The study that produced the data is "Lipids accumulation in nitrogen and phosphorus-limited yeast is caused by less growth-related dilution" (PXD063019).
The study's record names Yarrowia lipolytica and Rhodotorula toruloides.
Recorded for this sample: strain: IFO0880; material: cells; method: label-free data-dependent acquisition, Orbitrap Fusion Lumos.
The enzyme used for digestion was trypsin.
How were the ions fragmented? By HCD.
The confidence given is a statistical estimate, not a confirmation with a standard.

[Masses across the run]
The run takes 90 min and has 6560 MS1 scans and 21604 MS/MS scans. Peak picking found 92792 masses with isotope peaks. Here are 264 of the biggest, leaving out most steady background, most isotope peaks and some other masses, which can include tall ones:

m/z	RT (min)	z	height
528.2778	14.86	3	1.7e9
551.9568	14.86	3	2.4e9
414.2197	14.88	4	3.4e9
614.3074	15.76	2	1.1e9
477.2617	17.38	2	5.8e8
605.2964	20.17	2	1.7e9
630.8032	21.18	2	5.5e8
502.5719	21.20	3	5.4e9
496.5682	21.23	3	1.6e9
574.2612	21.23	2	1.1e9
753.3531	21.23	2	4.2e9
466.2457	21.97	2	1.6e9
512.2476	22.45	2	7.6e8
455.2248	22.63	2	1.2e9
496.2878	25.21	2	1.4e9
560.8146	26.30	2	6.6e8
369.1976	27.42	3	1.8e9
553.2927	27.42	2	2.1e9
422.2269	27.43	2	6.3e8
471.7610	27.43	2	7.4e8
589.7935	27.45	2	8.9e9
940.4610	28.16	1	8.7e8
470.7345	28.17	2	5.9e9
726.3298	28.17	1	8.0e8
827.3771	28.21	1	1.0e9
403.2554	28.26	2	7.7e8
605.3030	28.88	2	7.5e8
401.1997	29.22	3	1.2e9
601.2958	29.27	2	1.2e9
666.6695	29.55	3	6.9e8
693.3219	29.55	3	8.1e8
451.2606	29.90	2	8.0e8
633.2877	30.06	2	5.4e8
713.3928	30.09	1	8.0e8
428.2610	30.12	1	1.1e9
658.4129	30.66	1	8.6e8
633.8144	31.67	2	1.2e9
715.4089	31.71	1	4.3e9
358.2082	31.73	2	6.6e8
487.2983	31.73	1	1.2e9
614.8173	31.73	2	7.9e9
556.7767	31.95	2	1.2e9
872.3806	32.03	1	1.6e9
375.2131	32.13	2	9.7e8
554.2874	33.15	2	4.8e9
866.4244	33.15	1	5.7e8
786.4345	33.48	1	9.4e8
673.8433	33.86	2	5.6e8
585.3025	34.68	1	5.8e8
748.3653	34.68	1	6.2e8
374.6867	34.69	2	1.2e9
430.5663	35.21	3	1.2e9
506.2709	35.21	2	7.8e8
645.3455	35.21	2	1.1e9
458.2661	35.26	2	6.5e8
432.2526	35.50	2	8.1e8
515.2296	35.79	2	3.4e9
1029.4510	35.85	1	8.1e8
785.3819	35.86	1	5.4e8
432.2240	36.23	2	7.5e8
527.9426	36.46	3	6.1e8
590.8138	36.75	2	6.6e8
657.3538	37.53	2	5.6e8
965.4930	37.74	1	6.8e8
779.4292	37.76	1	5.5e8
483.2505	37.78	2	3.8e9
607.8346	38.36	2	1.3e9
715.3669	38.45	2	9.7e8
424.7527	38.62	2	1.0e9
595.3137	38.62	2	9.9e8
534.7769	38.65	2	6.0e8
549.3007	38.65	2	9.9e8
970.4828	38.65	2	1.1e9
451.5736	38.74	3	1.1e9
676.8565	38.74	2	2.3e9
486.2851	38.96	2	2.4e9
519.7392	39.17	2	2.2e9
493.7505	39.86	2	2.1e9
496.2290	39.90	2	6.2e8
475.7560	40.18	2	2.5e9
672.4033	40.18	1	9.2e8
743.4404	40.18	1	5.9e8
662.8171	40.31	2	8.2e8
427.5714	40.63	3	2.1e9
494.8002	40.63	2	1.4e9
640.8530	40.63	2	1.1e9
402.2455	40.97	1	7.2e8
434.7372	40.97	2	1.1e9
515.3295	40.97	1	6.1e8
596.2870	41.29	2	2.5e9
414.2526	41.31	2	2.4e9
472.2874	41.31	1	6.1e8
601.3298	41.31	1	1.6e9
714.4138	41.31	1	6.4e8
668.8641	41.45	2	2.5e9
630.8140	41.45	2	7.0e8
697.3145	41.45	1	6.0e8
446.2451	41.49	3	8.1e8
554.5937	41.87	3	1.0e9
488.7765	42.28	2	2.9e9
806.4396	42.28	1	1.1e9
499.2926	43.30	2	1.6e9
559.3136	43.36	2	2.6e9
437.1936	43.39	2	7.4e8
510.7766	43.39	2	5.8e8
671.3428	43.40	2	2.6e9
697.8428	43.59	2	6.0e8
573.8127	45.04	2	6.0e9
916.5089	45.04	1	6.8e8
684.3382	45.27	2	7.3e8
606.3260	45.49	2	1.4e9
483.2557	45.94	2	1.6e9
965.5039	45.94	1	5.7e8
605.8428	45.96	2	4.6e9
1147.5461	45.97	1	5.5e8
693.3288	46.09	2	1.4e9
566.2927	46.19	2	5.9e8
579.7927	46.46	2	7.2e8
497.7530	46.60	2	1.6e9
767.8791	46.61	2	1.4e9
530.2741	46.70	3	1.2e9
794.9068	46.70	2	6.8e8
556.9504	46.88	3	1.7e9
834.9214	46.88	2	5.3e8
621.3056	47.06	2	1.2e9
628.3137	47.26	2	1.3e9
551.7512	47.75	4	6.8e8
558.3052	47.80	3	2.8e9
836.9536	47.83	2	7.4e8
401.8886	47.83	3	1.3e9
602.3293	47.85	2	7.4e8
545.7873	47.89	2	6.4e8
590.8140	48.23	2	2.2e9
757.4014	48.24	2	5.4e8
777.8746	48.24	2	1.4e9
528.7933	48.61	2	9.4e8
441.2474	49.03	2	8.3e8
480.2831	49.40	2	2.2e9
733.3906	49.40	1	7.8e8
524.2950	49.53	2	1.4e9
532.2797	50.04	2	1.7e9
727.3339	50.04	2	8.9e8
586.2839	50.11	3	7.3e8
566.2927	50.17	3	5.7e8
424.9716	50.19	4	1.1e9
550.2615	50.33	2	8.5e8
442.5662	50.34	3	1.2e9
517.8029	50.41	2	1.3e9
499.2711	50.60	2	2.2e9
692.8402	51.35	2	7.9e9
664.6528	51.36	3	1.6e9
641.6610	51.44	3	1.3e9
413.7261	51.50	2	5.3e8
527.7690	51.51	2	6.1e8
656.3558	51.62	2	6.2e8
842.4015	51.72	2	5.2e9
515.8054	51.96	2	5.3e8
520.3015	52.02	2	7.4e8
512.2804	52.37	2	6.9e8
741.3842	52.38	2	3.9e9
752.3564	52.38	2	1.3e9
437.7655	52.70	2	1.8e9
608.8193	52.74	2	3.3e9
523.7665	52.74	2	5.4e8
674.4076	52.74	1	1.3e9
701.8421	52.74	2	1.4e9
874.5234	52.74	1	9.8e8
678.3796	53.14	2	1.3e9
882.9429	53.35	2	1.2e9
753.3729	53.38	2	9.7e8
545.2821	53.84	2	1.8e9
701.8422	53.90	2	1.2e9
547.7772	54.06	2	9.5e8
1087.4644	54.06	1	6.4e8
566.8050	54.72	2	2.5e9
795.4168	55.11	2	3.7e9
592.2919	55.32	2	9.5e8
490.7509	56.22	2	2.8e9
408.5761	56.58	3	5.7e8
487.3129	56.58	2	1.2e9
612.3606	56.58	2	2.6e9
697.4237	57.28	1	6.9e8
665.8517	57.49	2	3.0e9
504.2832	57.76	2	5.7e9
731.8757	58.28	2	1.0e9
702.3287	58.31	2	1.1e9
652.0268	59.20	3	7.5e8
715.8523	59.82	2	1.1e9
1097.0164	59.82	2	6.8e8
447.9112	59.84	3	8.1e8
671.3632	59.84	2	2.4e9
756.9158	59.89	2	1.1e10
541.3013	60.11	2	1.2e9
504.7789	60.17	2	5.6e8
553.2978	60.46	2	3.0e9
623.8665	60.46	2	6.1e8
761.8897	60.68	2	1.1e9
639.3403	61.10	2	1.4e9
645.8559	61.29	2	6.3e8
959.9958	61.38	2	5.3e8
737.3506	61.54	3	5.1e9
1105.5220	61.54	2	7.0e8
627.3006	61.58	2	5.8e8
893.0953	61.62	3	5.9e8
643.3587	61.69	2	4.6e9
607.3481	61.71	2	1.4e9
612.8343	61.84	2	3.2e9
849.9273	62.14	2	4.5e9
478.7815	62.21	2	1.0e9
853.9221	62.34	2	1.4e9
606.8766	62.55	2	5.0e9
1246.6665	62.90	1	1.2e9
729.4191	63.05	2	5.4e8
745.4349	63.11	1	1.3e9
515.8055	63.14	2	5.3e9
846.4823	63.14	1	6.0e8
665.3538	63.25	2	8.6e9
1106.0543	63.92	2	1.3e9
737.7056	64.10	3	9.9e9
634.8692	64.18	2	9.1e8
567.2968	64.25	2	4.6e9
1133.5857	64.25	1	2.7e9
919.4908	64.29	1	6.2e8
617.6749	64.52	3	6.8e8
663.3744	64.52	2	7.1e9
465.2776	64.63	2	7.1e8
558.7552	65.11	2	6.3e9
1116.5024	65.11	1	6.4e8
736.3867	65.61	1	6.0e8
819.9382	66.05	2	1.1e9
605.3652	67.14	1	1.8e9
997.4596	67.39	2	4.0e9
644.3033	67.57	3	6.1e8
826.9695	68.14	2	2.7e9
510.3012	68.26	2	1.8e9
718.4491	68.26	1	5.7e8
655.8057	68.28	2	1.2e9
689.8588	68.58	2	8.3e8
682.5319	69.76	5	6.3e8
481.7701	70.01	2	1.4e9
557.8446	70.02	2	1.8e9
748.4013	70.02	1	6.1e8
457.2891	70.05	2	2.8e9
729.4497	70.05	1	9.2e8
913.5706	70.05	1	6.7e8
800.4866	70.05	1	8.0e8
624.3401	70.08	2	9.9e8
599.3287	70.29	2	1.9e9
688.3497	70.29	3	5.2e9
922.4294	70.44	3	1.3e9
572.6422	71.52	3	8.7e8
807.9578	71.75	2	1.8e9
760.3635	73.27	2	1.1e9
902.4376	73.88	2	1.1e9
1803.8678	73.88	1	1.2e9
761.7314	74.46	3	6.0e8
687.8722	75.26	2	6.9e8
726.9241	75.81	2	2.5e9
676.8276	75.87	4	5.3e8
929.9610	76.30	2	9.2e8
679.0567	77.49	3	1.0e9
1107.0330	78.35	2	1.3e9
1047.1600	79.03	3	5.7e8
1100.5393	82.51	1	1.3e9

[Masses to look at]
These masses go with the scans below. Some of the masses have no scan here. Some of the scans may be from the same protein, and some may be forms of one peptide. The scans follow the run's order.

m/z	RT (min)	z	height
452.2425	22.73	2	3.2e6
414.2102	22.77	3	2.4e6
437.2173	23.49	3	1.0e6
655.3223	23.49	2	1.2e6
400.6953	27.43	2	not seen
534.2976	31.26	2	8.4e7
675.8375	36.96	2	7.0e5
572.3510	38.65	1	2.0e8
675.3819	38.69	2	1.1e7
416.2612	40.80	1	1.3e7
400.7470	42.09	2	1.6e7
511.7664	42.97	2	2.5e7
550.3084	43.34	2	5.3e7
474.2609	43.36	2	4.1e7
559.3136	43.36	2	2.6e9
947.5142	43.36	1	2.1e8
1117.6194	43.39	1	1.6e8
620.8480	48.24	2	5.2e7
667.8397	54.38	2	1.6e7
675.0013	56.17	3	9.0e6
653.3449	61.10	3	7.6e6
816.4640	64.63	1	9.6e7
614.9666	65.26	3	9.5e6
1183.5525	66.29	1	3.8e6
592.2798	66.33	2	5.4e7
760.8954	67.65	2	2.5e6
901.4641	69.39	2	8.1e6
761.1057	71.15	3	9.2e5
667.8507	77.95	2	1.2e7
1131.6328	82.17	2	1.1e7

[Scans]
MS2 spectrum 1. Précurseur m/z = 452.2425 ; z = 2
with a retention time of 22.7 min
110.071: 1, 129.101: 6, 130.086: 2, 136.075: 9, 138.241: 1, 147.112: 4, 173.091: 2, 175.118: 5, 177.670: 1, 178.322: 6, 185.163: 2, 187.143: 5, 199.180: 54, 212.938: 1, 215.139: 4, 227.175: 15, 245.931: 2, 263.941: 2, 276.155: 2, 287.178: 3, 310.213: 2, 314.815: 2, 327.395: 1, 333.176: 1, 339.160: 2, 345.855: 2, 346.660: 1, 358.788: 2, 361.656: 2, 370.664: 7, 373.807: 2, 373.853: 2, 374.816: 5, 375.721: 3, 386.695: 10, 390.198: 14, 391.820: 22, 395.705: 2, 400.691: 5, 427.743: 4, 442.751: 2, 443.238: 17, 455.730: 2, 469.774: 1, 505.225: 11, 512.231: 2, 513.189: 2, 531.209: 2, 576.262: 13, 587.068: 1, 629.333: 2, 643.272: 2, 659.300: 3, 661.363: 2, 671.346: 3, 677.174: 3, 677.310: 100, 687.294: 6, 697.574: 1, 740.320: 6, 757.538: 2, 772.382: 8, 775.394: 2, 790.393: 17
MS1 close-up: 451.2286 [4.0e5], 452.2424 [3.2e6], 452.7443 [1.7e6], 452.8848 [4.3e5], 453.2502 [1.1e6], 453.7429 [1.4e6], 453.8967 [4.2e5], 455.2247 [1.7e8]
Peak assignments:
  677.310 y7
  199.180 a2
  790.393 y8
  443.238 p-H2O²⁺
  227.175 b2
  390.198 y4
  576.262 y6
  505.225 y5
  386.695 y8-H2O²⁺
  772.382 y8-H2O
  129.101 y1-H2O
  187.143 internal-LT-CO
  215.139 internal-LT
  147.112 y1
  659.300 y7-H2O
  130.086 y1-NH3
  276.155 y2
  173.091 internal-TA
  339.160 y7²⁺
  310.213 b3-H2O
  395.705 y8²⁺
  333.176 y3
Likeliest peptide: LLTADGGEK [99%]
From: Eukaryotic translation initiation factor 5A (AAT19DRAFT_10527, A0A2S9ZZ14)

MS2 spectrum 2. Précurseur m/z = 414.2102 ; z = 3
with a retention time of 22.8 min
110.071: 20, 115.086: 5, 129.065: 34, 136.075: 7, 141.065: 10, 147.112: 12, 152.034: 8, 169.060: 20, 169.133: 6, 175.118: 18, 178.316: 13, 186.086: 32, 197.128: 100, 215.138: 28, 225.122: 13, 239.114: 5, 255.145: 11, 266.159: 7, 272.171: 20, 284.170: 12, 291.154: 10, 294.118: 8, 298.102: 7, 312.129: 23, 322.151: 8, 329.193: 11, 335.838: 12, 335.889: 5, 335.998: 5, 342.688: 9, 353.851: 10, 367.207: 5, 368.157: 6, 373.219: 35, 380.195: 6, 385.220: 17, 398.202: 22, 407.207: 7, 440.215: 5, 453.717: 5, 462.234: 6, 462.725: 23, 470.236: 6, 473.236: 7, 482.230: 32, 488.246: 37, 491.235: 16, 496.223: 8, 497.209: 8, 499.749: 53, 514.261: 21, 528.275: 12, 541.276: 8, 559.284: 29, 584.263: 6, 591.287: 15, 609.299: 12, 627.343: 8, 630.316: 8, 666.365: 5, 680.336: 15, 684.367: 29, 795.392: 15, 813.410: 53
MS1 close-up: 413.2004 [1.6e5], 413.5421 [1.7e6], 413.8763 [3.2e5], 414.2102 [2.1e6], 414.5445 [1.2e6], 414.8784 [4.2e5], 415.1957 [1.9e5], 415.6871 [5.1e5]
Peak assignments:
  499.749 y9²⁺
  813.410 y7
  684.367 y6
  215.138 a2
  462.725 y8-NH3²⁺
  398.202 y7-H2O²⁺
  514.261 y4
  110.071 imm H
  385.220 y3
  491.235 y9-NH3²⁺
  795.392 y7-H2O
  225.122 b2-H2O
  147.112 y1
  284.170 y2
  342.688 y6²⁺
  627.343 y5
  266.159 y2-H2O
  407.207 y7²⁺
  368.157 internal-ETH
  462.234 y8-H2O²⁺
  367.207 y3-H2O
  666.365 y6-H2O
Likeliest peptide: EIGQEGLETHK [99%]
From: Phosphoglycerate mutase (FGENESH: predicted gene_11.198, A0A0K3CRQ8)

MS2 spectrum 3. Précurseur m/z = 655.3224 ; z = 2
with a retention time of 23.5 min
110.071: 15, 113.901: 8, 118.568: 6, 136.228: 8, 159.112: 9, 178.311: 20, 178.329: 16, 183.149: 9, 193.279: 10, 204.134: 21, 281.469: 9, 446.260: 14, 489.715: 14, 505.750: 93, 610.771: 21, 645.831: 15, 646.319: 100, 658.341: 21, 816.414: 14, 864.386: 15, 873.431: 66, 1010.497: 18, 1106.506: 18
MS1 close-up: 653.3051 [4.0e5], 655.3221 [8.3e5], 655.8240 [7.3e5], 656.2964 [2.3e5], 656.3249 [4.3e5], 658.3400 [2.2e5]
Peak assignments:
  646.319 p-H2O²⁺
  505.750 y10²⁺
  873.431 y9
  204.134 y2
  658.341 y6
  1106.506 b11
  1010.497 y10
  864.386 b9
  110.071 imm H
  816.414 y8
  446.260 y4
Likeliest peptide: EAVHGSAPDIEGK [99%]
From: Isocitrate dehydrogenase [NAD] subunit 2, mitochondrial (RHTO0S_02e01750g, A0A061AFQ9)

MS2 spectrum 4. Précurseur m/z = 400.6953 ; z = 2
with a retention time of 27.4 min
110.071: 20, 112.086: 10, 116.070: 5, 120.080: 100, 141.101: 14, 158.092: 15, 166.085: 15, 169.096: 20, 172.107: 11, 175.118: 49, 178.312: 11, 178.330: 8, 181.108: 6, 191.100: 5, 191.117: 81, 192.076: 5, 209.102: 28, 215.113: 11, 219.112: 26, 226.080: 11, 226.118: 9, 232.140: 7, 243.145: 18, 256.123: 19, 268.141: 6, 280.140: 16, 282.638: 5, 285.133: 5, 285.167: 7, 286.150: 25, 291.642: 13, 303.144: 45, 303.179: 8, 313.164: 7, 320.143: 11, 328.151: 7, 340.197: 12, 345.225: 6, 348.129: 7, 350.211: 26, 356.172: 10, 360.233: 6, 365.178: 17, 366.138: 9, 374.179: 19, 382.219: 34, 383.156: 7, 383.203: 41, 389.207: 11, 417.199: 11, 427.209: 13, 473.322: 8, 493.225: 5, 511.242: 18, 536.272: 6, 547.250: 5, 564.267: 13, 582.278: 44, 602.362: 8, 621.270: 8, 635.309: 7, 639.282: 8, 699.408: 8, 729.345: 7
Peak assignments:
  120.080 imm F
  191.117 a2
  303.144 y2
  582.278 y5
  209.102 internal-AH
  219.112 b2
  110.071 imm H
  374.179 y3
  256.123 y4²⁺
  511.242 y4
  365.178 y6²⁺
  280.140 internal-AHA
  166.085 y1
  427.209 b4
  291.642 y5²⁺
  417.199 internal-AHAH
  356.172 y3-H2O
  729.345 y6
  635.309 b6
  181.108 internal-AH-CO
  285.133 y2-H2O
Likeliest peptide: AFAHAHF [99%]
From: Large ribosomal subunit protein mL44 (FGENESH: predicted gene_4.149, A0A0K3CD55)

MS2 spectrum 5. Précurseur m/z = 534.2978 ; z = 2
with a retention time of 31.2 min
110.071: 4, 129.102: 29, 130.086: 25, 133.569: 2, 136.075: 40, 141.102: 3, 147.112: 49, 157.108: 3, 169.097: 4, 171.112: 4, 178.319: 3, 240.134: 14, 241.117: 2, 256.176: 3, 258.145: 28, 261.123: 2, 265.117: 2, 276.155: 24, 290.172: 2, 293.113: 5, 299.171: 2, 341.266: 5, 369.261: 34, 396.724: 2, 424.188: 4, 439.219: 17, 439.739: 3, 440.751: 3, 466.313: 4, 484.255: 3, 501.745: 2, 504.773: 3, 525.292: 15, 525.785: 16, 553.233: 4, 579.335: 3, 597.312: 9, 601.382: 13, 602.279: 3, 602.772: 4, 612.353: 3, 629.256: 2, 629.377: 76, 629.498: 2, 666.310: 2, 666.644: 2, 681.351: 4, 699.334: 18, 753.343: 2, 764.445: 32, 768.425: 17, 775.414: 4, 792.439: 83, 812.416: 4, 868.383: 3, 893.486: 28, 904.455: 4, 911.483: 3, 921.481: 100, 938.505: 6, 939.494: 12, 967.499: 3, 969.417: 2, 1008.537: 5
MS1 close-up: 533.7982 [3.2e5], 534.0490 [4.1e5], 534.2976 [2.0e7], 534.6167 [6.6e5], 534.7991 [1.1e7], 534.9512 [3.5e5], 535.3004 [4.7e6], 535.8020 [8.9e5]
Peak assignments:
  921.481 b7
  792.439 b6
  629.377 b5
  147.112 y1
  136.075 imm Y
  369.261 b3
  764.445 a6
  129.102 y1-H2O
  258.145 y2-H2O
  893.486 a7
  130.086 y1-NH3
  276.155 y2
  699.334 y5
  439.219 y3
  525.785 p-NH3²⁺
  525.292 p-H2O²⁺
  601.382 a5
  341.266 a3
  293.113 internal-YE
  904.455 b7-NH3
  812.416 y6
  775.414 b6-NH3
  466.313 b4
  553.233 internal-PYYE
  424.188 internal-PYY
  911.483 y7
  256.176 b2
  602.279 y4
  612.353 b5-NH3
  396.724 b6²⁺
  261.123 internal-PY
  265.117 internal-YE-CO
Likeliest peptide: RVLPYYEK [99%]
From: Phosphoglycerate mutase (FGENESH: predicted gene_11.198, A0A0K3CRQ8)

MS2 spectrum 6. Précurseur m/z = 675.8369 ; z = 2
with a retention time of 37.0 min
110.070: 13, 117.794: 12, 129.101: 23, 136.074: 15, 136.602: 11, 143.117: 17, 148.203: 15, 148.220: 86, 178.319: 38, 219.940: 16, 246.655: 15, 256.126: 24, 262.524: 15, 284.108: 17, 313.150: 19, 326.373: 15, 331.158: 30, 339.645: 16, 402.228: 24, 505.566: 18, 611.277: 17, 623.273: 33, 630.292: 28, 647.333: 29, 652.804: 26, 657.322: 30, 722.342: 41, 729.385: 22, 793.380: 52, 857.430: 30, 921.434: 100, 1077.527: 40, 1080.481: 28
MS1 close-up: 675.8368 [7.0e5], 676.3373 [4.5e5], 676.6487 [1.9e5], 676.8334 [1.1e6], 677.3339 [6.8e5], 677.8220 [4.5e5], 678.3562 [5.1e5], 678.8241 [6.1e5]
Peak assignments:
  921.434 y8
  793.380 y7
  722.342 y6
  1077.527 y10
  623.273 y5
  331.158 b4
  857.430 b9
  256.126 b3-H2O
  729.385 y7-CH4SO
  313.150 b4-H2O
Likeliest peptide: SSVGVQAVEAM[Oxidation]TR [99%]
From: Mpv17 / PMP22 family-domain containing protein (FGENESH: predicted gene_3.670, A0A0K3CBW0)

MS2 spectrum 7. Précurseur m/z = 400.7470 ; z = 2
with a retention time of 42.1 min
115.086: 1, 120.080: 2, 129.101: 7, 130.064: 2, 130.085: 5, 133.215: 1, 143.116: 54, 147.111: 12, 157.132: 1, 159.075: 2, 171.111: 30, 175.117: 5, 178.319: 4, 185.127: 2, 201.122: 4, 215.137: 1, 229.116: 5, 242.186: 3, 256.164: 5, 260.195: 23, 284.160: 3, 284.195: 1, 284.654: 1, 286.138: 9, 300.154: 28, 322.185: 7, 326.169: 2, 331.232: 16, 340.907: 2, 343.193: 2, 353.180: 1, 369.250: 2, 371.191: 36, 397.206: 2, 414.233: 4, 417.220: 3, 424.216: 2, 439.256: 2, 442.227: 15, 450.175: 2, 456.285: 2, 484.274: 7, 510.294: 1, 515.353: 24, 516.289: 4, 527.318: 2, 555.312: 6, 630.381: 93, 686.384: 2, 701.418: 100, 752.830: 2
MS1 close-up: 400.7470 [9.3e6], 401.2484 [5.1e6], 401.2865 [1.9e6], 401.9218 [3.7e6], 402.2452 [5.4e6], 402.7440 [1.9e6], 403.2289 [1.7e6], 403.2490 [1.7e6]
Peak assignments:
  701.418 y7
  630.381 y6
  143.116 a2
  371.191 internal-ADLA
  171.111 b2
  300.154 internal-ADL
  515.353 y5
  260.195 y2
  331.232 y3
  147.111 y1
  286.138 b3
  129.101 y1-H2O
  130.085 y1-NH3
  229.116 internal-DL
  256.164 internal-LAA
  201.122 internal-DL-CO
  242.186 y2-H2O
  185.127 internal-LA
  369.250 internal-LAAL
  157.132 internal-LA-CO
Likeliest peptide: VADLAALK [85%]; or something unlisted [15%]
From: dipeptidyl-peptidase III (FGENESH: predicted gene_18.100, A0A0K3CRE9)

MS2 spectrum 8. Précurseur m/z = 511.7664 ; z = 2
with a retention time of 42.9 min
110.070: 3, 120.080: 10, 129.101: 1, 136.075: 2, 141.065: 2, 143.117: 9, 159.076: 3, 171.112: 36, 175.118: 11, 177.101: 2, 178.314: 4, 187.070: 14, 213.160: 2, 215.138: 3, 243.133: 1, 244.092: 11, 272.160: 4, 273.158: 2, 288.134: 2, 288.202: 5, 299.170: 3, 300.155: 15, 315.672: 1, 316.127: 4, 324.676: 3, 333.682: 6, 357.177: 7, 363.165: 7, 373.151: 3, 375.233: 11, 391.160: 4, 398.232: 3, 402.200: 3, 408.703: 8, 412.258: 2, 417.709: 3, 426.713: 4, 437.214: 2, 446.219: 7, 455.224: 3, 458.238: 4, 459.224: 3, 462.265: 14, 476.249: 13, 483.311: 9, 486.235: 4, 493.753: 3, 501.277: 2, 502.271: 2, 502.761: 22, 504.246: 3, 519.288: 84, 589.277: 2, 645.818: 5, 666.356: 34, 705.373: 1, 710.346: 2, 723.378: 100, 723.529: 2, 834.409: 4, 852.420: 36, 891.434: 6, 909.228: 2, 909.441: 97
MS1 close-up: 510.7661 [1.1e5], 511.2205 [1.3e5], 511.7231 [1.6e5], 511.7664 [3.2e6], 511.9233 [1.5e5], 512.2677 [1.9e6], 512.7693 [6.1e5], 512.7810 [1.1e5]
Peak assignments:
  723.378 y7
  909.441 y9
  519.288 y5
  171.112 b2
  852.420 y8
  666.356 y6
  502.761 p-H2O²⁺
  300.155 b3
  462.265 y4
  187.070 internal-GE
  476.249 a5
  175.118 y1
  375.233 y3
  244.092 internal-GEG
  120.080 imm F
  143.117 a2
  446.219 y9-H2O²⁺
  357.177 b4
  891.434 y9-H2O
  333.682 y6²⁺
  288.202 y2
  834.409 y8-H2O
  391.160 internal-GEGF
  272.160 a3
  426.713 y8²⁺
  486.235 b5-H2O
  504.246 b5
  417.709 y8-H2O²⁺
  324.676 y6-H2O²⁺
  455.224 y9²⁺
  159.076 internal-GE-CO
  501.277 y5-H2O
  705.373 y7-H2O
Likeliest peptide: LGEGFGSSIR [99%]
From: Large ribosomal subunit protein mL44 (FGENESH: predicted gene_4.149, A0A0K3CD55)

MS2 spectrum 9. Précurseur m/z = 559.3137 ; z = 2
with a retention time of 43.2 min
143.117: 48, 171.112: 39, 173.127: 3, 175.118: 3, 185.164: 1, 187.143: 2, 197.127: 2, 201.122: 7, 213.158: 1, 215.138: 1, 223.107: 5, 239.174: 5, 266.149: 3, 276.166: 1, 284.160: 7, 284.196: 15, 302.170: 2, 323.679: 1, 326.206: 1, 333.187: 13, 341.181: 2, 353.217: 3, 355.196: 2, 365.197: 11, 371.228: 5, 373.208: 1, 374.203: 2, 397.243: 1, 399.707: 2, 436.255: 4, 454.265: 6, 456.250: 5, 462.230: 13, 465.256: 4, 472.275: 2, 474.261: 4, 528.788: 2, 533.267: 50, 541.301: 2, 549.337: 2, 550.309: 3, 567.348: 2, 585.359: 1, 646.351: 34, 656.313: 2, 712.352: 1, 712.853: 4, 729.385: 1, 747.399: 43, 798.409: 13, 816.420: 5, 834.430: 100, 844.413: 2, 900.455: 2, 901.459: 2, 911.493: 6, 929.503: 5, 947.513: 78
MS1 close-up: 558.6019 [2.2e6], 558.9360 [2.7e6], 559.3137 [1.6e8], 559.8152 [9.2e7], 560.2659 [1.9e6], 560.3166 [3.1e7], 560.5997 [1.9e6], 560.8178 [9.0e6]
Peak assignments:
  834.430 y8
  947.513 y9
  533.267 y5
  143.117 a2
  747.399 y7
  171.112 b2
  646.351 y6
  284.196 b3
  462.230 y4
  333.187 y3
  365.197 y7-H2O²⁺
  201.122 internal-LS
  284.160 internal-LST-H2O
  454.265 b5-H2O
  816.420 y8-H2O
  371.228 b4
  929.503 y9-H2O
  465.256 y9-H2O²⁺
  474.261 y9²⁺
  175.118 y1
  173.127 internal-LS-CO
  353.217 b4-H2O
  550.309 p-H2O²⁺
  567.348 b6-H2O
  197.127 internal-TI-H2O
  374.203 y7²⁺
  187.143 internal-TI-CO
  472.275 b5
  302.170 internal-LST
  373.208 internal-STIA
  729.385 y7-H2O
  215.138 internal-TI
  185.164 internal-VL-CO
  213.158 internal-VL
  276.166 y2
  585.359 b6
  323.679 y6²⁺
Likeliest peptide: AVLSTIAEGTR [99%]
From: Isocitrate dehydrogenase [NAD] subunit 2, mitochondrial (RHTO0S_02e01750g, A0A061AFQ9)

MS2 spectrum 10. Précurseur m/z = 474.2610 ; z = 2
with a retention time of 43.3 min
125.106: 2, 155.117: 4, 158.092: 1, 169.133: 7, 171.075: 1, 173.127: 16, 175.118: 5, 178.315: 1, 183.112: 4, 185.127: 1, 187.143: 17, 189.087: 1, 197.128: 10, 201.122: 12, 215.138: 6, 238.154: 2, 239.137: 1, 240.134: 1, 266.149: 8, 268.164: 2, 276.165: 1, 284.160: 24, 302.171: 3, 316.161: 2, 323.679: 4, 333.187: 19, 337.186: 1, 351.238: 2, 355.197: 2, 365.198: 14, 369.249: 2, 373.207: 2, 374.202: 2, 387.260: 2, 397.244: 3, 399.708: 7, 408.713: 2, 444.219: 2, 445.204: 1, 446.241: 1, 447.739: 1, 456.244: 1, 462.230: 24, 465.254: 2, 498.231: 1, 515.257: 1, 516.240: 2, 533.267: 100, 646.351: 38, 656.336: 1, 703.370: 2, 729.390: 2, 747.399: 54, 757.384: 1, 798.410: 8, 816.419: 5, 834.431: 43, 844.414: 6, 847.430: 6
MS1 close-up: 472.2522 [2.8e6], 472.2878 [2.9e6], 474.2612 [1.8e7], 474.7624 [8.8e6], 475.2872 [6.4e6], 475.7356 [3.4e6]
Relative to scan 9, the neutral mass is about 170.11 Da lighter. The two peak together, so the shorter may have broken off the longer in the ion source. Recurring here: scan 9's y3, y4, y5, y6, y6²⁺, y7, y7²⁺ and y8. Shifted by that mass: that scan's b4 to 201.122 (b2 here), b5 to 302.171 (b3 here).
Peak assignments:
  533.267 y5
  747.399 y7
  834.431 y8
  646.351 y6
  284.160 b3-H2O
  462.230 y4
  333.187 y3
  187.143 internal-TI-CO
  173.127 a2
  365.198 y7-H2O²⁺
  201.122 b2
  197.128 internal-TI-H2O
  215.138 internal-TI
  175.118 y1
  816.419 y8-H2O
  323.679 y6²⁺
  183.112 b2-H2O
  302.171 b3
  397.244 b4-H2O
  516.240 y5-NH3
  316.161 y3-NH3
  444.219 y4-H2O
  374.202 y7²⁺
  373.207 internal-STIA
  465.254 p-H2O²⁺
  729.390 y7-H2O
  408.713 y8-H2O²⁺
  185.127 internal-IA
  158.092 y1-NH3
  171.075 internal-ST-H2O
  276.165 y2
  515.257 y5-H2O
  445.204 y4-NH3
  189.087 internal-ST
Likeliest peptide: LSTIAEGTR [99%]
From: Isocitrate dehydrogenase [NAD] subunit 2, mitochondrial (RHTO0S_02e01750g, A0A061AFQ9)

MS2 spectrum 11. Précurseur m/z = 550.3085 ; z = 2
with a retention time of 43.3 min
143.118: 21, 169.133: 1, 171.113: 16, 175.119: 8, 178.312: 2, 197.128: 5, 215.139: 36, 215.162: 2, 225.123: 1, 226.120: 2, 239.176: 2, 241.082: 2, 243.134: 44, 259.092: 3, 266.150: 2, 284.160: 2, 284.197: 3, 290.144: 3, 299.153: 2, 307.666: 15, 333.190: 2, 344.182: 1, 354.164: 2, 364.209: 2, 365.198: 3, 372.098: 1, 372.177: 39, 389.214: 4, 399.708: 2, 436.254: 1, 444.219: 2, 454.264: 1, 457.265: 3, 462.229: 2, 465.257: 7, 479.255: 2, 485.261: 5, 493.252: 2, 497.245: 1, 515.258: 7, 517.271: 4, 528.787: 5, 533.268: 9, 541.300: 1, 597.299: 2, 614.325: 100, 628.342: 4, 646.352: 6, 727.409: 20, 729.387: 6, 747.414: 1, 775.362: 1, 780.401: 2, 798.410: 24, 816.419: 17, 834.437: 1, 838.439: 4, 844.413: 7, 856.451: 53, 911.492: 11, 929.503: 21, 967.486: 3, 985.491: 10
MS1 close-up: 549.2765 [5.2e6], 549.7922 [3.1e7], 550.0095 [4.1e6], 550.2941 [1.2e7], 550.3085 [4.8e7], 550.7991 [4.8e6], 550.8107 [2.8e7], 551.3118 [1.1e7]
Relative to scan 9, the neutral mass is about 18.01 Da lighter. Recurring here: scan 9's b2, b3, y1, y3, y4, y5 and y6. Shifted by that mass, divided by the ion's charge: scan 9's b5 to 454.264, y7 to 729.387, y7²⁺ to 365.198, y8 to 816.419, y9 to 929.503.
Peak assignments:
  798.410 y8-H2O
  929.503 y9
  143.118 a2
  816.419 y8
  171.113 b2
  911.492 y9-H2O
  533.268 y5
  175.119 y1
  465.257 y9²⁺
  515.258 y5-H2O
  729.387 y7
  646.352 y6
  628.342 y6-H2O
  284.197 b3
  365.198 y7²⁺
  284.160 internal-LST[Dehydrated]
  444.219 y4-H2O
  462.229 y4
  333.190 y3
  266.150 internal-LST[Dehydrated]-H2O
  399.708 y8-H2O²⁺
  436.254 b5-H2O
  454.264 b5
  541.300 p-H2O²⁺
Likeliest peptide: AVLST[Dehydrated]IAEGTR [90%]
From: Isocitrate dehydrogenase [NAD] subunit 2, mitochondrial (RHTO0S_02e01750g, A0A061AFQ9)

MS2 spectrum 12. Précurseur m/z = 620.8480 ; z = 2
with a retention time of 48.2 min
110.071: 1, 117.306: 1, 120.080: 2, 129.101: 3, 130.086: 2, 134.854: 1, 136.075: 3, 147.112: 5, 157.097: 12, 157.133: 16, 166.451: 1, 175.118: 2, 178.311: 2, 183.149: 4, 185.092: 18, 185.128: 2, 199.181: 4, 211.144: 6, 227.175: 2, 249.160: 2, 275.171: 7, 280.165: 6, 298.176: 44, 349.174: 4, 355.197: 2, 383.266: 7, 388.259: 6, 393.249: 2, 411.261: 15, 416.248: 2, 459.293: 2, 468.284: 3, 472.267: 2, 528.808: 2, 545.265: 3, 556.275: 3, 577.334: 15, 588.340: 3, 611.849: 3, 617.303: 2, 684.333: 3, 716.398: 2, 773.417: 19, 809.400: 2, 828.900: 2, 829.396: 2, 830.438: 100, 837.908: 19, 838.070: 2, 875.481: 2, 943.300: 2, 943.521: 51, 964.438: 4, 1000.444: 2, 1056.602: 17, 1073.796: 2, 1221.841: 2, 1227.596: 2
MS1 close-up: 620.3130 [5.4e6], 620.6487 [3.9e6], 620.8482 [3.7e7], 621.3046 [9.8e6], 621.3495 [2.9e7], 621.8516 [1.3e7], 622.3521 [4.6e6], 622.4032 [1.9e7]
Peak assignments:
  830.438 y9
  943.521 y10
  298.176 b3
  773.417 y8
  185.092 b2
  1056.602 y11
  157.133 internal-AL-CO
  411.261 b4
  577.334 y12²⁺
  157.097 a2
  383.266 a4
  275.171 y3
  211.144 internal-PL
  280.165 b3-H2O
  388.259 y4
  147.112 y1
  183.149 internal-PL-CO
  199.181 internal-LL-CO
  611.849 p-H2O²⁺
  129.101 y1-H2O
  468.284 b5
  588.340 y6
  227.175 internal-LL
  185.128 internal-AL
  130.086 y1-NH3
  716.398 y7
  472.267 y10²⁺
  393.249 b4-H2O
  459.293 y5
  528.808 y11²⁺
Likeliest peptide: SPLLGGQEALGAK [99%]
From: Mpv17 / PMP22 family-domain containing protein (FGENESH: predicted gene_3.670, A0A0K3CBW0)

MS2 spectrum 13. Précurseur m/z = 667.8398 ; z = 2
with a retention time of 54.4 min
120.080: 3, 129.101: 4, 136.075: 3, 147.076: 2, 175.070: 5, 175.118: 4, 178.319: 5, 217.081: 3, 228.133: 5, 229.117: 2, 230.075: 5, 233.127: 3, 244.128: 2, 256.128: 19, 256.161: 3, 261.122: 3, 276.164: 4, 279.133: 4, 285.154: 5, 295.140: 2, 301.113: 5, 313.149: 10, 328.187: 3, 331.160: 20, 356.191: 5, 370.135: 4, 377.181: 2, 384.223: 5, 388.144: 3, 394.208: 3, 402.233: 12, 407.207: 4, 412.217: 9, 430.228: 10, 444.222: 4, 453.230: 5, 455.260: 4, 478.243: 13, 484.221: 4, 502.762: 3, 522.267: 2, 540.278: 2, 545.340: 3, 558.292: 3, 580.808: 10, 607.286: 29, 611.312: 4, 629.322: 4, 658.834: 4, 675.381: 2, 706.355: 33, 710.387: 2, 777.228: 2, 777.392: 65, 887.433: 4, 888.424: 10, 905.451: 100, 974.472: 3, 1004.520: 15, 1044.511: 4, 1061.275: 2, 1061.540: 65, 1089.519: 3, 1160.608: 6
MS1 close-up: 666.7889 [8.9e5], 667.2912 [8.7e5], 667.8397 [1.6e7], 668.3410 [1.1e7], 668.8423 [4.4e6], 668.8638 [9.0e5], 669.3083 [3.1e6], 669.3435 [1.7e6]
Against scan 6, this peptide measures about 15.99 Da lighter. Recurring here: scan 6's b4. Moved by the same mass: that scan's y5 to 607.286, y6 to 706.355, y7 to 777.392, y8 to 905.451, y10 to 1061.540.
Peak assignments:
  905.451 y8
  1061.540 y10
  777.392 y7
  706.355 y6
  607.286 y5
  331.160 b4
  256.128 b3-H2O
  1004.520 y9
  478.243 y4
  402.233 a5
  888.424 y8-NH3
  430.228 b5
  313.149 b4-H2O
  580.808 y11²⁺
  412.217 b5-H2O
  1160.608 y11
  453.230 y8²⁺
  384.223 internal-VGVQ
  175.070 b2
  356.191 internal-GVQA
  228.133 internal-VQ
  285.154 internal-GVQ
  407.207 y3
  658.834 p-H2O²⁺
  276.164 y2
  1044.511 y10-NH3
  887.433 y8-H2O
  444.222 y8-H2O²⁺
  175.118 y1
  611.312 b7-H2O
  629.322 b7
  502.762 y9²⁺
  558.292 b6
  229.117 internal-VE
  147.076 a2
  710.387 b8-H2O
  540.278 b6-H2O
  522.267 y10-H2O²⁺
  244.128 internal-SVG
Likeliest peptide: SSVGVQAVEAMTR [99%]
From: Mpv17 / PMP22 family-domain containing protein (FGENESH: predicted gene_3.670, A0A0K3CBW0)

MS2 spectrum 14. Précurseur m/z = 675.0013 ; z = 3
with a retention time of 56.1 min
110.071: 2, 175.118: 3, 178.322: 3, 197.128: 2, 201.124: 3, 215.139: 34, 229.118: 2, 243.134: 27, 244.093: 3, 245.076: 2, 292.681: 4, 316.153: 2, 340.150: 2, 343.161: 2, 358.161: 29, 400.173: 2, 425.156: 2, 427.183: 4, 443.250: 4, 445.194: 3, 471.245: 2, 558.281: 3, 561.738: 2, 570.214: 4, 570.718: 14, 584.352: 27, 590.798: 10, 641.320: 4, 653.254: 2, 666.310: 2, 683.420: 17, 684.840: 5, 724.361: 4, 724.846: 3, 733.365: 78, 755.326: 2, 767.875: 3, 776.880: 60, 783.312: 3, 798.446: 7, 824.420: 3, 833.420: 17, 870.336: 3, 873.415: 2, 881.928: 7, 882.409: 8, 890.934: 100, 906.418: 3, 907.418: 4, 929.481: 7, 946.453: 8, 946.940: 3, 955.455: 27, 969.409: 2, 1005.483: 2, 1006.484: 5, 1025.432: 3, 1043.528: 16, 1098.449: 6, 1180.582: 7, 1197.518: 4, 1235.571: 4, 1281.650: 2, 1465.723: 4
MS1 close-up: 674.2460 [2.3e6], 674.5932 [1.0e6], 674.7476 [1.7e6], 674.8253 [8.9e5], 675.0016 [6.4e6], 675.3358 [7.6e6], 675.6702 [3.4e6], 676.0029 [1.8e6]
Peak assignments:
  890.934 y16²⁺
  733.365 y13²⁺
  776.880 y14²⁺
  215.139 a2
  358.161 b3
  955.455 y17²⁺
  584.352 y5
  243.134 b2
  833.420 y15²⁺
  683.420 y6
  1043.528 y9
  590.798 y10²⁺
  946.453 y17-H2O²⁺
  798.446 y7
  1180.582 y10
  929.481 y8
  881.928 y16-H2O²⁺
  684.840 y12²⁺
  641.320 y11²⁺
  443.250 a4
  1465.723 y13
  724.361 b7-H2O
  292.681 y5²⁺
  767.875 y14-H2O²⁺
  201.124 internal-LS
  175.118 y1
  824.420 y15-H2O²⁺
  445.194 internal-EDLS
  724.846 y13-NH3²⁺
  946.940 y17-NH3²⁺
  558.281 b5
  110.071 imm H
  340.150 b3-H2O
  245.076 internal-ED
  1281.650 y11
  316.153 internal-DLS
  197.128 internal-VP
  471.245 b4
  229.118 internal-DL
Likeliest peptide: LEDLSPSTHNMDVPNVVR [99%]
From: Eukaryotic translation initiation factor 5A (AAT19DRAFT_10527, A0A2S9ZZ14)
Probably mixed in: GADVVDSLEASER [z=2] - b3 244.093, b4 343.161, y8 906.418, y9 1005.483

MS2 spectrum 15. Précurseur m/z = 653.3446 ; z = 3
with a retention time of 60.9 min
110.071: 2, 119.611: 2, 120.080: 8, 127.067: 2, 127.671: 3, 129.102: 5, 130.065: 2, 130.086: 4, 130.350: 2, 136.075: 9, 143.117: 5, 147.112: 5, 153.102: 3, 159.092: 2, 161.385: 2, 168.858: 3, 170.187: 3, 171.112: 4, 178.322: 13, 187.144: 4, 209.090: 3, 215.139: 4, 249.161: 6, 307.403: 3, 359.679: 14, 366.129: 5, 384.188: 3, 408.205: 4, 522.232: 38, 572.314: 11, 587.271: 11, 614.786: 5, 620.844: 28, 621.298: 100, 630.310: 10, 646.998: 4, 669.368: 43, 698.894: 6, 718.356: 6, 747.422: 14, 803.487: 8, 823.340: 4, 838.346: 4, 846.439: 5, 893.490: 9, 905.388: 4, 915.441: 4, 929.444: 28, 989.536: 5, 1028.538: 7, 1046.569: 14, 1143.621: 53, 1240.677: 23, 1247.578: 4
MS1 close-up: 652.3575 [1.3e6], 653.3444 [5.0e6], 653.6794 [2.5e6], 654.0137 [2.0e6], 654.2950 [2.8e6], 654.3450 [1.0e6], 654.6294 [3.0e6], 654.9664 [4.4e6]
Peak assignments:
  621.298 b5
  1143.621 y11
  669.368 y13²⁺
  522.232 b4
  620.844 y12²⁺
  1240.677 y12
  1046.569 y10
  359.679 b6²⁺
  572.314 y11²⁺
  136.075 imm Y
  803.487 y7
  718.356 b6
  366.129 internal-SYD
  129.102 y1-H2O
  147.112 y1
  408.205 b7²⁺
  130.086 y1-NH3
  187.144 internal-LT-CO
  215.139 internal-LT
Likeliest peptide: RSYDVPPPGGESLELTLK [90%]
From: Phosphoglycerate mutase (FGENESH: predicted gene_11.198, A0A0K3CRQ8)

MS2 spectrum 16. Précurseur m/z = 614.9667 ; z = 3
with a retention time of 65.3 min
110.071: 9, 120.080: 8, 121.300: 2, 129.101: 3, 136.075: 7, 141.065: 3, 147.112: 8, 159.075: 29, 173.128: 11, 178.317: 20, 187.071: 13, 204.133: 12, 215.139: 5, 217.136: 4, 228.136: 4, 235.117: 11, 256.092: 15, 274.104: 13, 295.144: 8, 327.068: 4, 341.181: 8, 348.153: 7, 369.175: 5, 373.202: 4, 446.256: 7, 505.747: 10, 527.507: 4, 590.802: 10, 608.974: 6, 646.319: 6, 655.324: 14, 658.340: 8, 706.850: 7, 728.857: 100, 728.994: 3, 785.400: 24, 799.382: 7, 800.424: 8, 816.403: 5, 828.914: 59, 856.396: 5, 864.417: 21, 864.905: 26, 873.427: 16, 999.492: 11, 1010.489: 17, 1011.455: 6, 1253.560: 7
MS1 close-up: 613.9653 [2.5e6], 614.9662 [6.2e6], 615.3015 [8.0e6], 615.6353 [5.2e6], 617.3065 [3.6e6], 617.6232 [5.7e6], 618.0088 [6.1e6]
Against scan 3, the neutral mass is about 533.25 Da heavier. The peaks in common include that scan's y2, y4, y6, y8, y9, y10 and y10²⁺.
Peak assignments:
  728.857 y14²⁺
  828.914 y16²⁺
  159.075 a2
  785.400 y15²⁺
  864.417 y17²⁺
  1010.489 y10
  873.427 y9
  256.092 b3-H2O
  655.324 y13²⁺
  187.071 b2
  274.104 b3
  204.133 y2
  505.747 y10²⁺
  590.802 y12²⁺
  110.071 imm H
  120.080 imm F
  147.112 y1
  658.340 y6
  446.256 y4
  799.382 y8-NH3
  348.153 internal-FEA
  646.319 y13-H2O²⁺
  608.974 p-H2O³⁺
  369.175 b4-H2O
  816.403 y8
  856.396 y9-NH3
  129.101 y1-H2O
Likeliest peptide: DASIFEAVHGSAPDIEGK [99%]
From: Isocitrate dehydrogenase [NAD] subunit 2, mitochondrial (RHTO0S_02e01750g, A0A061AFQ9)

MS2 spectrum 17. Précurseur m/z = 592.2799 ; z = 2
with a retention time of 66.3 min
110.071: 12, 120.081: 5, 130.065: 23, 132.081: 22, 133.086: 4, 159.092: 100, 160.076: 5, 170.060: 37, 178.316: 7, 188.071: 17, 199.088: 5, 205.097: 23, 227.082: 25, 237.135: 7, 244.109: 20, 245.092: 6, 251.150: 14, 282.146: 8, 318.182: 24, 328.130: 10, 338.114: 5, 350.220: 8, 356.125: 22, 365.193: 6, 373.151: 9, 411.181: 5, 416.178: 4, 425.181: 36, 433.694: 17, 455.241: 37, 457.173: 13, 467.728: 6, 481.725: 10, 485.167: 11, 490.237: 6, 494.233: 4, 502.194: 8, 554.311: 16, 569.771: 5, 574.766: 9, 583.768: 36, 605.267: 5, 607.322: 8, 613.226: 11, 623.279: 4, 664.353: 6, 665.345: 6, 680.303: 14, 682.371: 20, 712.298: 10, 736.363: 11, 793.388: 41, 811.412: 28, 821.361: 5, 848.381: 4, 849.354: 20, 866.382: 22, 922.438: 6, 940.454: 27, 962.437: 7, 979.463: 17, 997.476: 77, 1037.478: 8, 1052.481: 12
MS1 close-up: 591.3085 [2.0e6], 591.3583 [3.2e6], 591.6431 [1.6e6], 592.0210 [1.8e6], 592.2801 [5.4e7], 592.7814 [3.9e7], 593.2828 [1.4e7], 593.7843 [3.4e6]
Peak assignments:
  159.092 imm W
  997.476 y8
  455.241 y3
  583.768 p-NH3²⁺
  425.181 b7-NH3²⁺
  811.412 y6
  940.454 y7
  318.182 y2
  205.097 y1
  866.382 b7
  244.109 b2
  849.354 b7-NH3
  682.371 y5
  979.463 b8
  433.694 b7²⁺
  554.311 y4
  251.150 internal-HI
  110.071 imm H
  613.226 b5-NH3
  712.298 b6-NH3
  481.725 b8-NH3²⁺
  373.151 b3
  502.194 b4
  350.220 internal-VHI
  962.437 b8-NH3
  237.135 internal-VH
  665.345 y5-NH3
  490.237 b8²⁺
  922.438 y7-H2O
  365.193 internal-QVH
  494.233 internal-EQVH
Likeliest peptide: WGEEQVHIW [99%]
From: Phosphoglycerate mutase (FGENESH: predicted gene_11.198, A0A0K3CRQ8)

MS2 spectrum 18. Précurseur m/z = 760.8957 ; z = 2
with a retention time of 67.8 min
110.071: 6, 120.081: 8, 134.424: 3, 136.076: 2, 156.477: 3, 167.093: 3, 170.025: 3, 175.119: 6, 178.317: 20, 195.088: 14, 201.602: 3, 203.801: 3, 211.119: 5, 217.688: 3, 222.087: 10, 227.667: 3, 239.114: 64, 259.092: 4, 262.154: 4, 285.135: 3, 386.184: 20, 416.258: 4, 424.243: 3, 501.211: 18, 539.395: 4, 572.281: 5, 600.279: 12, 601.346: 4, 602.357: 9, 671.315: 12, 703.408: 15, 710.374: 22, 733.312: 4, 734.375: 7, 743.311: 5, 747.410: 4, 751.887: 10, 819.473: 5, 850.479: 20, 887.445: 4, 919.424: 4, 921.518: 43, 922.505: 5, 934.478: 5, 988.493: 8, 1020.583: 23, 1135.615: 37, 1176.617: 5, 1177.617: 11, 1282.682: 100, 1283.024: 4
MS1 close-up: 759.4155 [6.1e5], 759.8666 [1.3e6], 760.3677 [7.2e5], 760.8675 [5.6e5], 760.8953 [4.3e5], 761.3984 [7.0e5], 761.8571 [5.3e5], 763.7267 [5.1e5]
Peak assignments:
  1282.682 y11
  239.114 b2
  921.518 y8
  1135.615 y10
  1020.583 y9
  710.374 y12²⁺
  850.479 y7
  386.184 b3
  501.211 b4
  703.408 y6
  671.315 b6
  600.279 b5
  751.887 p-H2O²⁺
  602.357 y5
  120.081 imm F
  110.071 imm H
  175.119 y1
  211.119 a2
  572.281 a5
  919.424 b8
  416.258 y3
  285.135 internal-HF
Likeliest peptide: THFDVAFTSVLQR [99%]
From: Phosphoglycerate mutase (FGENESH: predicted gene_11.198, A0A0K3CRQ8)

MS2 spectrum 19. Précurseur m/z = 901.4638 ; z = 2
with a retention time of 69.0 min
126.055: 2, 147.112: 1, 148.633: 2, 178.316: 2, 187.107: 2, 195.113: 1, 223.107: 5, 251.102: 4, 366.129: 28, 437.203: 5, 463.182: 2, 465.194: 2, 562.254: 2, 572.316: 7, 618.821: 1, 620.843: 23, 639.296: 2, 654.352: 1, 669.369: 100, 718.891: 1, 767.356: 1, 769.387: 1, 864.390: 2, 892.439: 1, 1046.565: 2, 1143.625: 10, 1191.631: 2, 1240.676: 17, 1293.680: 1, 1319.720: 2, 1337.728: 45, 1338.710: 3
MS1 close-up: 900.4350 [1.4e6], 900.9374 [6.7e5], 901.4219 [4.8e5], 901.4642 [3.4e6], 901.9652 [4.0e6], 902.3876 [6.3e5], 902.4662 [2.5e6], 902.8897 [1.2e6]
Relative to scan 15, this peptide measures about 156.10 Da lighter. Shared peaks include scan 15's y1, y10, y11, y11²⁺, y12, y12²⁺ and y13²⁺. Moved by the same mass: that scan's b4 to 366.129 (b3 here), b5 to 465.194 (b4 here), b6 to 562.254 (b5 here).
Peak assignments:
  669.369 y13²⁺
  1337.728 y13
  366.129 b3
  620.843 y12²⁺
  1240.676 y12
  1143.625 y11
  572.316 y11²⁺
  223.107 a2
  437.203 a4
  251.102 b2
  1046.565 y10
  465.194 b4
  562.254 b5
  1319.720 y13-H2O
  195.113 internal-PP
  147.112 y1
Likeliest peptide: SYDVPPPGGESLELTLK [90%]
From: Phosphoglycerate mutase (FGENESH: predicted gene_11.198, A0A0K3CRQ8)

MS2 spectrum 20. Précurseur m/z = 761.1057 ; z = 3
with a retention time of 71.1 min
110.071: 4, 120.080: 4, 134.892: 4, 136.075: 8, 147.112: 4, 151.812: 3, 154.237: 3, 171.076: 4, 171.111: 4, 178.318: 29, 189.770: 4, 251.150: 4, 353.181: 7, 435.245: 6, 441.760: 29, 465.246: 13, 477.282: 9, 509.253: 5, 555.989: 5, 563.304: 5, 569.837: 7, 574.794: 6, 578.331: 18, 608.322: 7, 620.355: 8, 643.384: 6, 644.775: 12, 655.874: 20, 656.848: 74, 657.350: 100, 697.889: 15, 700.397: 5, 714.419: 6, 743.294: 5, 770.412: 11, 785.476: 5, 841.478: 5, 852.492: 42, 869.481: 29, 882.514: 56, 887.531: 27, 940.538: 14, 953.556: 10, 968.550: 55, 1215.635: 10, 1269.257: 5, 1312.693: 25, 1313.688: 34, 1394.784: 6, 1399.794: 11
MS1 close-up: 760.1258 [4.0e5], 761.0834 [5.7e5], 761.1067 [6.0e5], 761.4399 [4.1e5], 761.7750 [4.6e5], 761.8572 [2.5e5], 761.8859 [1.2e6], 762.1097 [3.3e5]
Peak assignments:
  882.514 y9
  968.550 y20-H2O²⁺
  852.492 y18²⁺
  441.760 y9²⁺
  887.531 b8
  655.874 b13-H2O²⁺
  578.331 b5
  697.889 y15²⁺
  465.246 b4
  1399.794 b14
  953.556 y10
  477.282 y10²⁺
  620.355 b12-H2O²⁺
  569.837 b11-H2O²⁺
  643.384 y6
  714.419 y7
  1394.784 y15
  785.476 y8
  700.397 b14²⁺
  251.150 internal-LH
  147.112 y1
  110.071 imm H
Likeliest peptide: DVLHIPLVPTATAAPAAAAPTRK [90%]
From: FGENESH: predicted gene_3.201 protein (FGENESH: predicted gene_3.201, A0A0K3C849)

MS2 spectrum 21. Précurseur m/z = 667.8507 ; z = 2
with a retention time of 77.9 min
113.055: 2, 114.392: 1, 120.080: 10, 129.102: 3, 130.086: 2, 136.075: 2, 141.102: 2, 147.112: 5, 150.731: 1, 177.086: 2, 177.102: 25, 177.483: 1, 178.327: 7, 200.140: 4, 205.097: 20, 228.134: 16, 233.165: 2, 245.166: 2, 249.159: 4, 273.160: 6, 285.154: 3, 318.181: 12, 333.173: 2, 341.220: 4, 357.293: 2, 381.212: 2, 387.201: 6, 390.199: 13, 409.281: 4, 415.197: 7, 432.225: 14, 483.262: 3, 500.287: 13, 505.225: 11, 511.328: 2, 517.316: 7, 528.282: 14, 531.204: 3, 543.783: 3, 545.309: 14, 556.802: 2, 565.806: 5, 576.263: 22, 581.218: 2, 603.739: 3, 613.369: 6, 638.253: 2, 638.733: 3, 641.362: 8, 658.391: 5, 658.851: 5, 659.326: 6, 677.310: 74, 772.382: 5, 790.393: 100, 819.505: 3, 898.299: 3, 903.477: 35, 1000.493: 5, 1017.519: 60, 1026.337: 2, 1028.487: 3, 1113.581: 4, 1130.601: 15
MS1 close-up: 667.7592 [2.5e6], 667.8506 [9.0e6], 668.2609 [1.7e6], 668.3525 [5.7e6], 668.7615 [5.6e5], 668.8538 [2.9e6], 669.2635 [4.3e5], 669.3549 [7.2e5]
Relative to scan 1, the neutral mass is about 431.22 Da heavier. The peaks in common include that scan's y1, y3, y4, y5, y6, y7 and y8. Shifted by that mass: that scan's b2 to 658.391 (b6 here).
Peak assignments:
  790.393 y8
  677.310 y7
  1017.519 y10
  903.477 y9
  177.102 a2
  576.263 y6
  205.097 b2
  228.134 internal-LN
  1130.601 y11
  545.309 b5
  432.225 b4
  528.282 b5-NH3
  390.199 y4
  318.181 b3
  505.225 y5
  120.080 imm F
  641.362 b6-NH3
  517.316 a5
  415.197 b4-NH3
  772.382 y8-H2O
  658.851 p-H2O²⁺
  1000.493 y10-NH3
  658.391 b6
  147.112 y1
  565.806 y11²⁺
  341.220 internal-LNL
  200.140 internal-LN-CO
  1113.581 y11-NH3
  129.102 y1-H2O
  556.802 y11-H2O²⁺
  333.173 y3
  130.086 y1-NH3
Likeliest peptide: GFLNLLTADGGEK [99%]
From: Eukaryotic translation initiation factor 5A (AAT19DRAFT_10527, A0A2S9ZZ14)

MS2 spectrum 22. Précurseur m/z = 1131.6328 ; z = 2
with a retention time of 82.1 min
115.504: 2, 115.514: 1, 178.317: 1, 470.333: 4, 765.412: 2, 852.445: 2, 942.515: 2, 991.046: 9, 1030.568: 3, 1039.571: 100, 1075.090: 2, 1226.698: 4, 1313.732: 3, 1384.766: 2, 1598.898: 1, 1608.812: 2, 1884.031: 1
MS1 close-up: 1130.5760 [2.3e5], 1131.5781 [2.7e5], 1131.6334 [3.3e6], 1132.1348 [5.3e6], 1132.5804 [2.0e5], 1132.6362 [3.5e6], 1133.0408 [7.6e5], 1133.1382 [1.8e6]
Peak assignments:
  1039.571 y21²⁺
  991.046 y20²⁺
  470.333 y4
  1226.698 y12
  1030.568 y21-H2O²⁺
  1313.732 y13
  1384.766 y14
  765.412 b8
  1075.090 y22²⁺
  942.515 y19²⁺
  1884.031 y19
  1598.898 y16
Likeliest peptide: LAPPPSTTLASPSAATDLTPLLK [90%]
From: Large ribosomal subunit protein mL44 (FGENESH: predicted gene_4.149, A0A0K3CD55)

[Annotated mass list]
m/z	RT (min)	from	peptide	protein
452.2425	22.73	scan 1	LLTADGGEK	Eukaryotic translation initiation factor 5A (A0A2S9ZZ14)
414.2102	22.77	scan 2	EIGQEGLETHK	Phosphoglycerate mutase (A0A0K3CRQ8)
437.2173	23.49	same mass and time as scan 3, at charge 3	EAVHGSAPDIEGK	Isocitrate dehydrogenase [NAD] subunit 2, mitochondrial (A0A061AFQ9)
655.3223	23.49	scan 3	EAVHGSAPDIEGK	Isocitrate dehydrogenase [NAD] subunit 2, mitochondrial (A0A061AFQ9)
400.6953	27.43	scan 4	AFAHAHF	Large ribosomal subunit protein mL44 (A0A0K3CD55)
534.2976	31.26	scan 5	RVLPYYEK	Phosphoglycerate mutase (A0A0K3CRQ8)
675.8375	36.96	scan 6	SSVGVQAVEAM[Oxidation]TR	Mpv17 / PMP22 family-domain containing protein (A0A0K3CBW0)
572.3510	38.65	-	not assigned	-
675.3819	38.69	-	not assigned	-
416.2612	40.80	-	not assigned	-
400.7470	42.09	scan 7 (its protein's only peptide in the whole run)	VADLAALK	dipeptidyl-peptidase III (A0A0K3CRE9) (rests on one peptide)
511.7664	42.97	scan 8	LGEGFGSSIR	Large ribosomal subunit protein mL44 (A0A0K3CD55)
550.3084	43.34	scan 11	AVLST[Dehydrated]IAEGTR	Isocitrate dehydrogenase [NAD] subunit 2, mitochondrial (A0A061AFQ9)
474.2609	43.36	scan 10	LSTIAEGTR	Isocitrate dehydrogenase [NAD] subunit 2, mitochondrial (A0A061AFQ9)
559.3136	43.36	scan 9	AVLSTIAEGTR	Isocitrate dehydrogenase [NAD] subunit 2, mitochondrial (A0A061AFQ9)
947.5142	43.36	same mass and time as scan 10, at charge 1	LSTIAEGTR	Isocitrate dehydrogenase [NAD] subunit 2, mitochondrial (A0A061AFQ9)
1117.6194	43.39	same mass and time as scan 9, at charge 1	AVLSTIAEGTR	Isocitrate dehydrogenase [NAD] subunit 2, mitochondrial (A0A061AFQ9)
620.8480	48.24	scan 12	SPLLGGQEALGAK	Mpv17 / PMP22 family-domain containing protein (A0A0K3CBW0)
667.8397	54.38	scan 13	SSVGVQAVEAMTR	Mpv17 / PMP22 family-domain containing protein (A0A0K3CBW0)
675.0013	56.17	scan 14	LEDLSPSTHNMDVPNVVR	Eukaryotic translation initiation factor 5A (A0A2S9ZZ14)
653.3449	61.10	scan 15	RSYDVPPPGGESLELTLK	Phosphoglycerate mutase (A0A0K3CRQ8)
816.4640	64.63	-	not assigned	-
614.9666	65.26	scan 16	DASIFEAVHGSAPDIEGK	Isocitrate dehydrogenase [NAD] subunit 2, mitochondrial (A0A061AFQ9)
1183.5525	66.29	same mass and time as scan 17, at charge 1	WGEEQVHIW	Phosphoglycerate mutase (A0A0K3CRQ8)
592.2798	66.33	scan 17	WGEEQVHIW	Phosphoglycerate mutase (A0A0K3CRQ8)
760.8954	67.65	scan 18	THFDVAFTSVLQR	Phosphoglycerate mutase (A0A0K3CRQ8)
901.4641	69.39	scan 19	SYDVPPPGGESLELTLK	Phosphoglycerate mutase (A0A0K3CRQ8)
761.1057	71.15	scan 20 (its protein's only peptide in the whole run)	DVLHIPLVPTATAAPAAAAPTRK	FGENESH: predicted gene_3.201 protein (A0A0K3C849) (rests on one peptide)
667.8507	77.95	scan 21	GFLNLLTADGGEK	Eukaryotic translation initiation factor 5A (A0A2S9ZZ14)
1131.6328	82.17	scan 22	LAPPPSTTLASPSAATDLTPLLK	Large ribosomal subunit protein mL44 (A0A0K3CD55)

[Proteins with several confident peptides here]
- Scans 1, 14 and 21: 3 peptides of Eukaryotic translation initiation factor 5A (AAT19DRAFT_10527, A0A2S9ZZ14). These scans cover residues 73-90 and 101-113 of its 159 residues.
- Scans 2, 5, 15, 17, 18 and 19: 6 peptides of Phosphoglycerate mutase (FGENESH: predicted gene_11.198, A0A0K3CRQ8). These scans cover residues 54-66, 77-87, 111-119 and 121-146 of its 214 residues.
- Scans 3, 9, 10, 11 and 16: 4 peptides of Isocitrate dehydrogenase [NAD] subunit 2, mitochondrial (RHTO0S_02e01750g, A0A061AFQ9). These scans cover residues 292-309 and 340-350 of its 371 residues.
- Scans 4, 8 and 22: 3 peptides of Large ribosomal subunit protein mL44 (FGENESH: predicted gene_4.149, A0A0K3CD55). These scans cover residues 371-377, 381-403 and 451-460 of its 510 residues.
- Scans 6, 12 and 13: 2 peptides of Mpv17 / PMP22 family-domain containing protein (FGENESH: predicted gene_3.670, A0A0K3CBW0). These scans cover residues 132-157 of its 262 residues.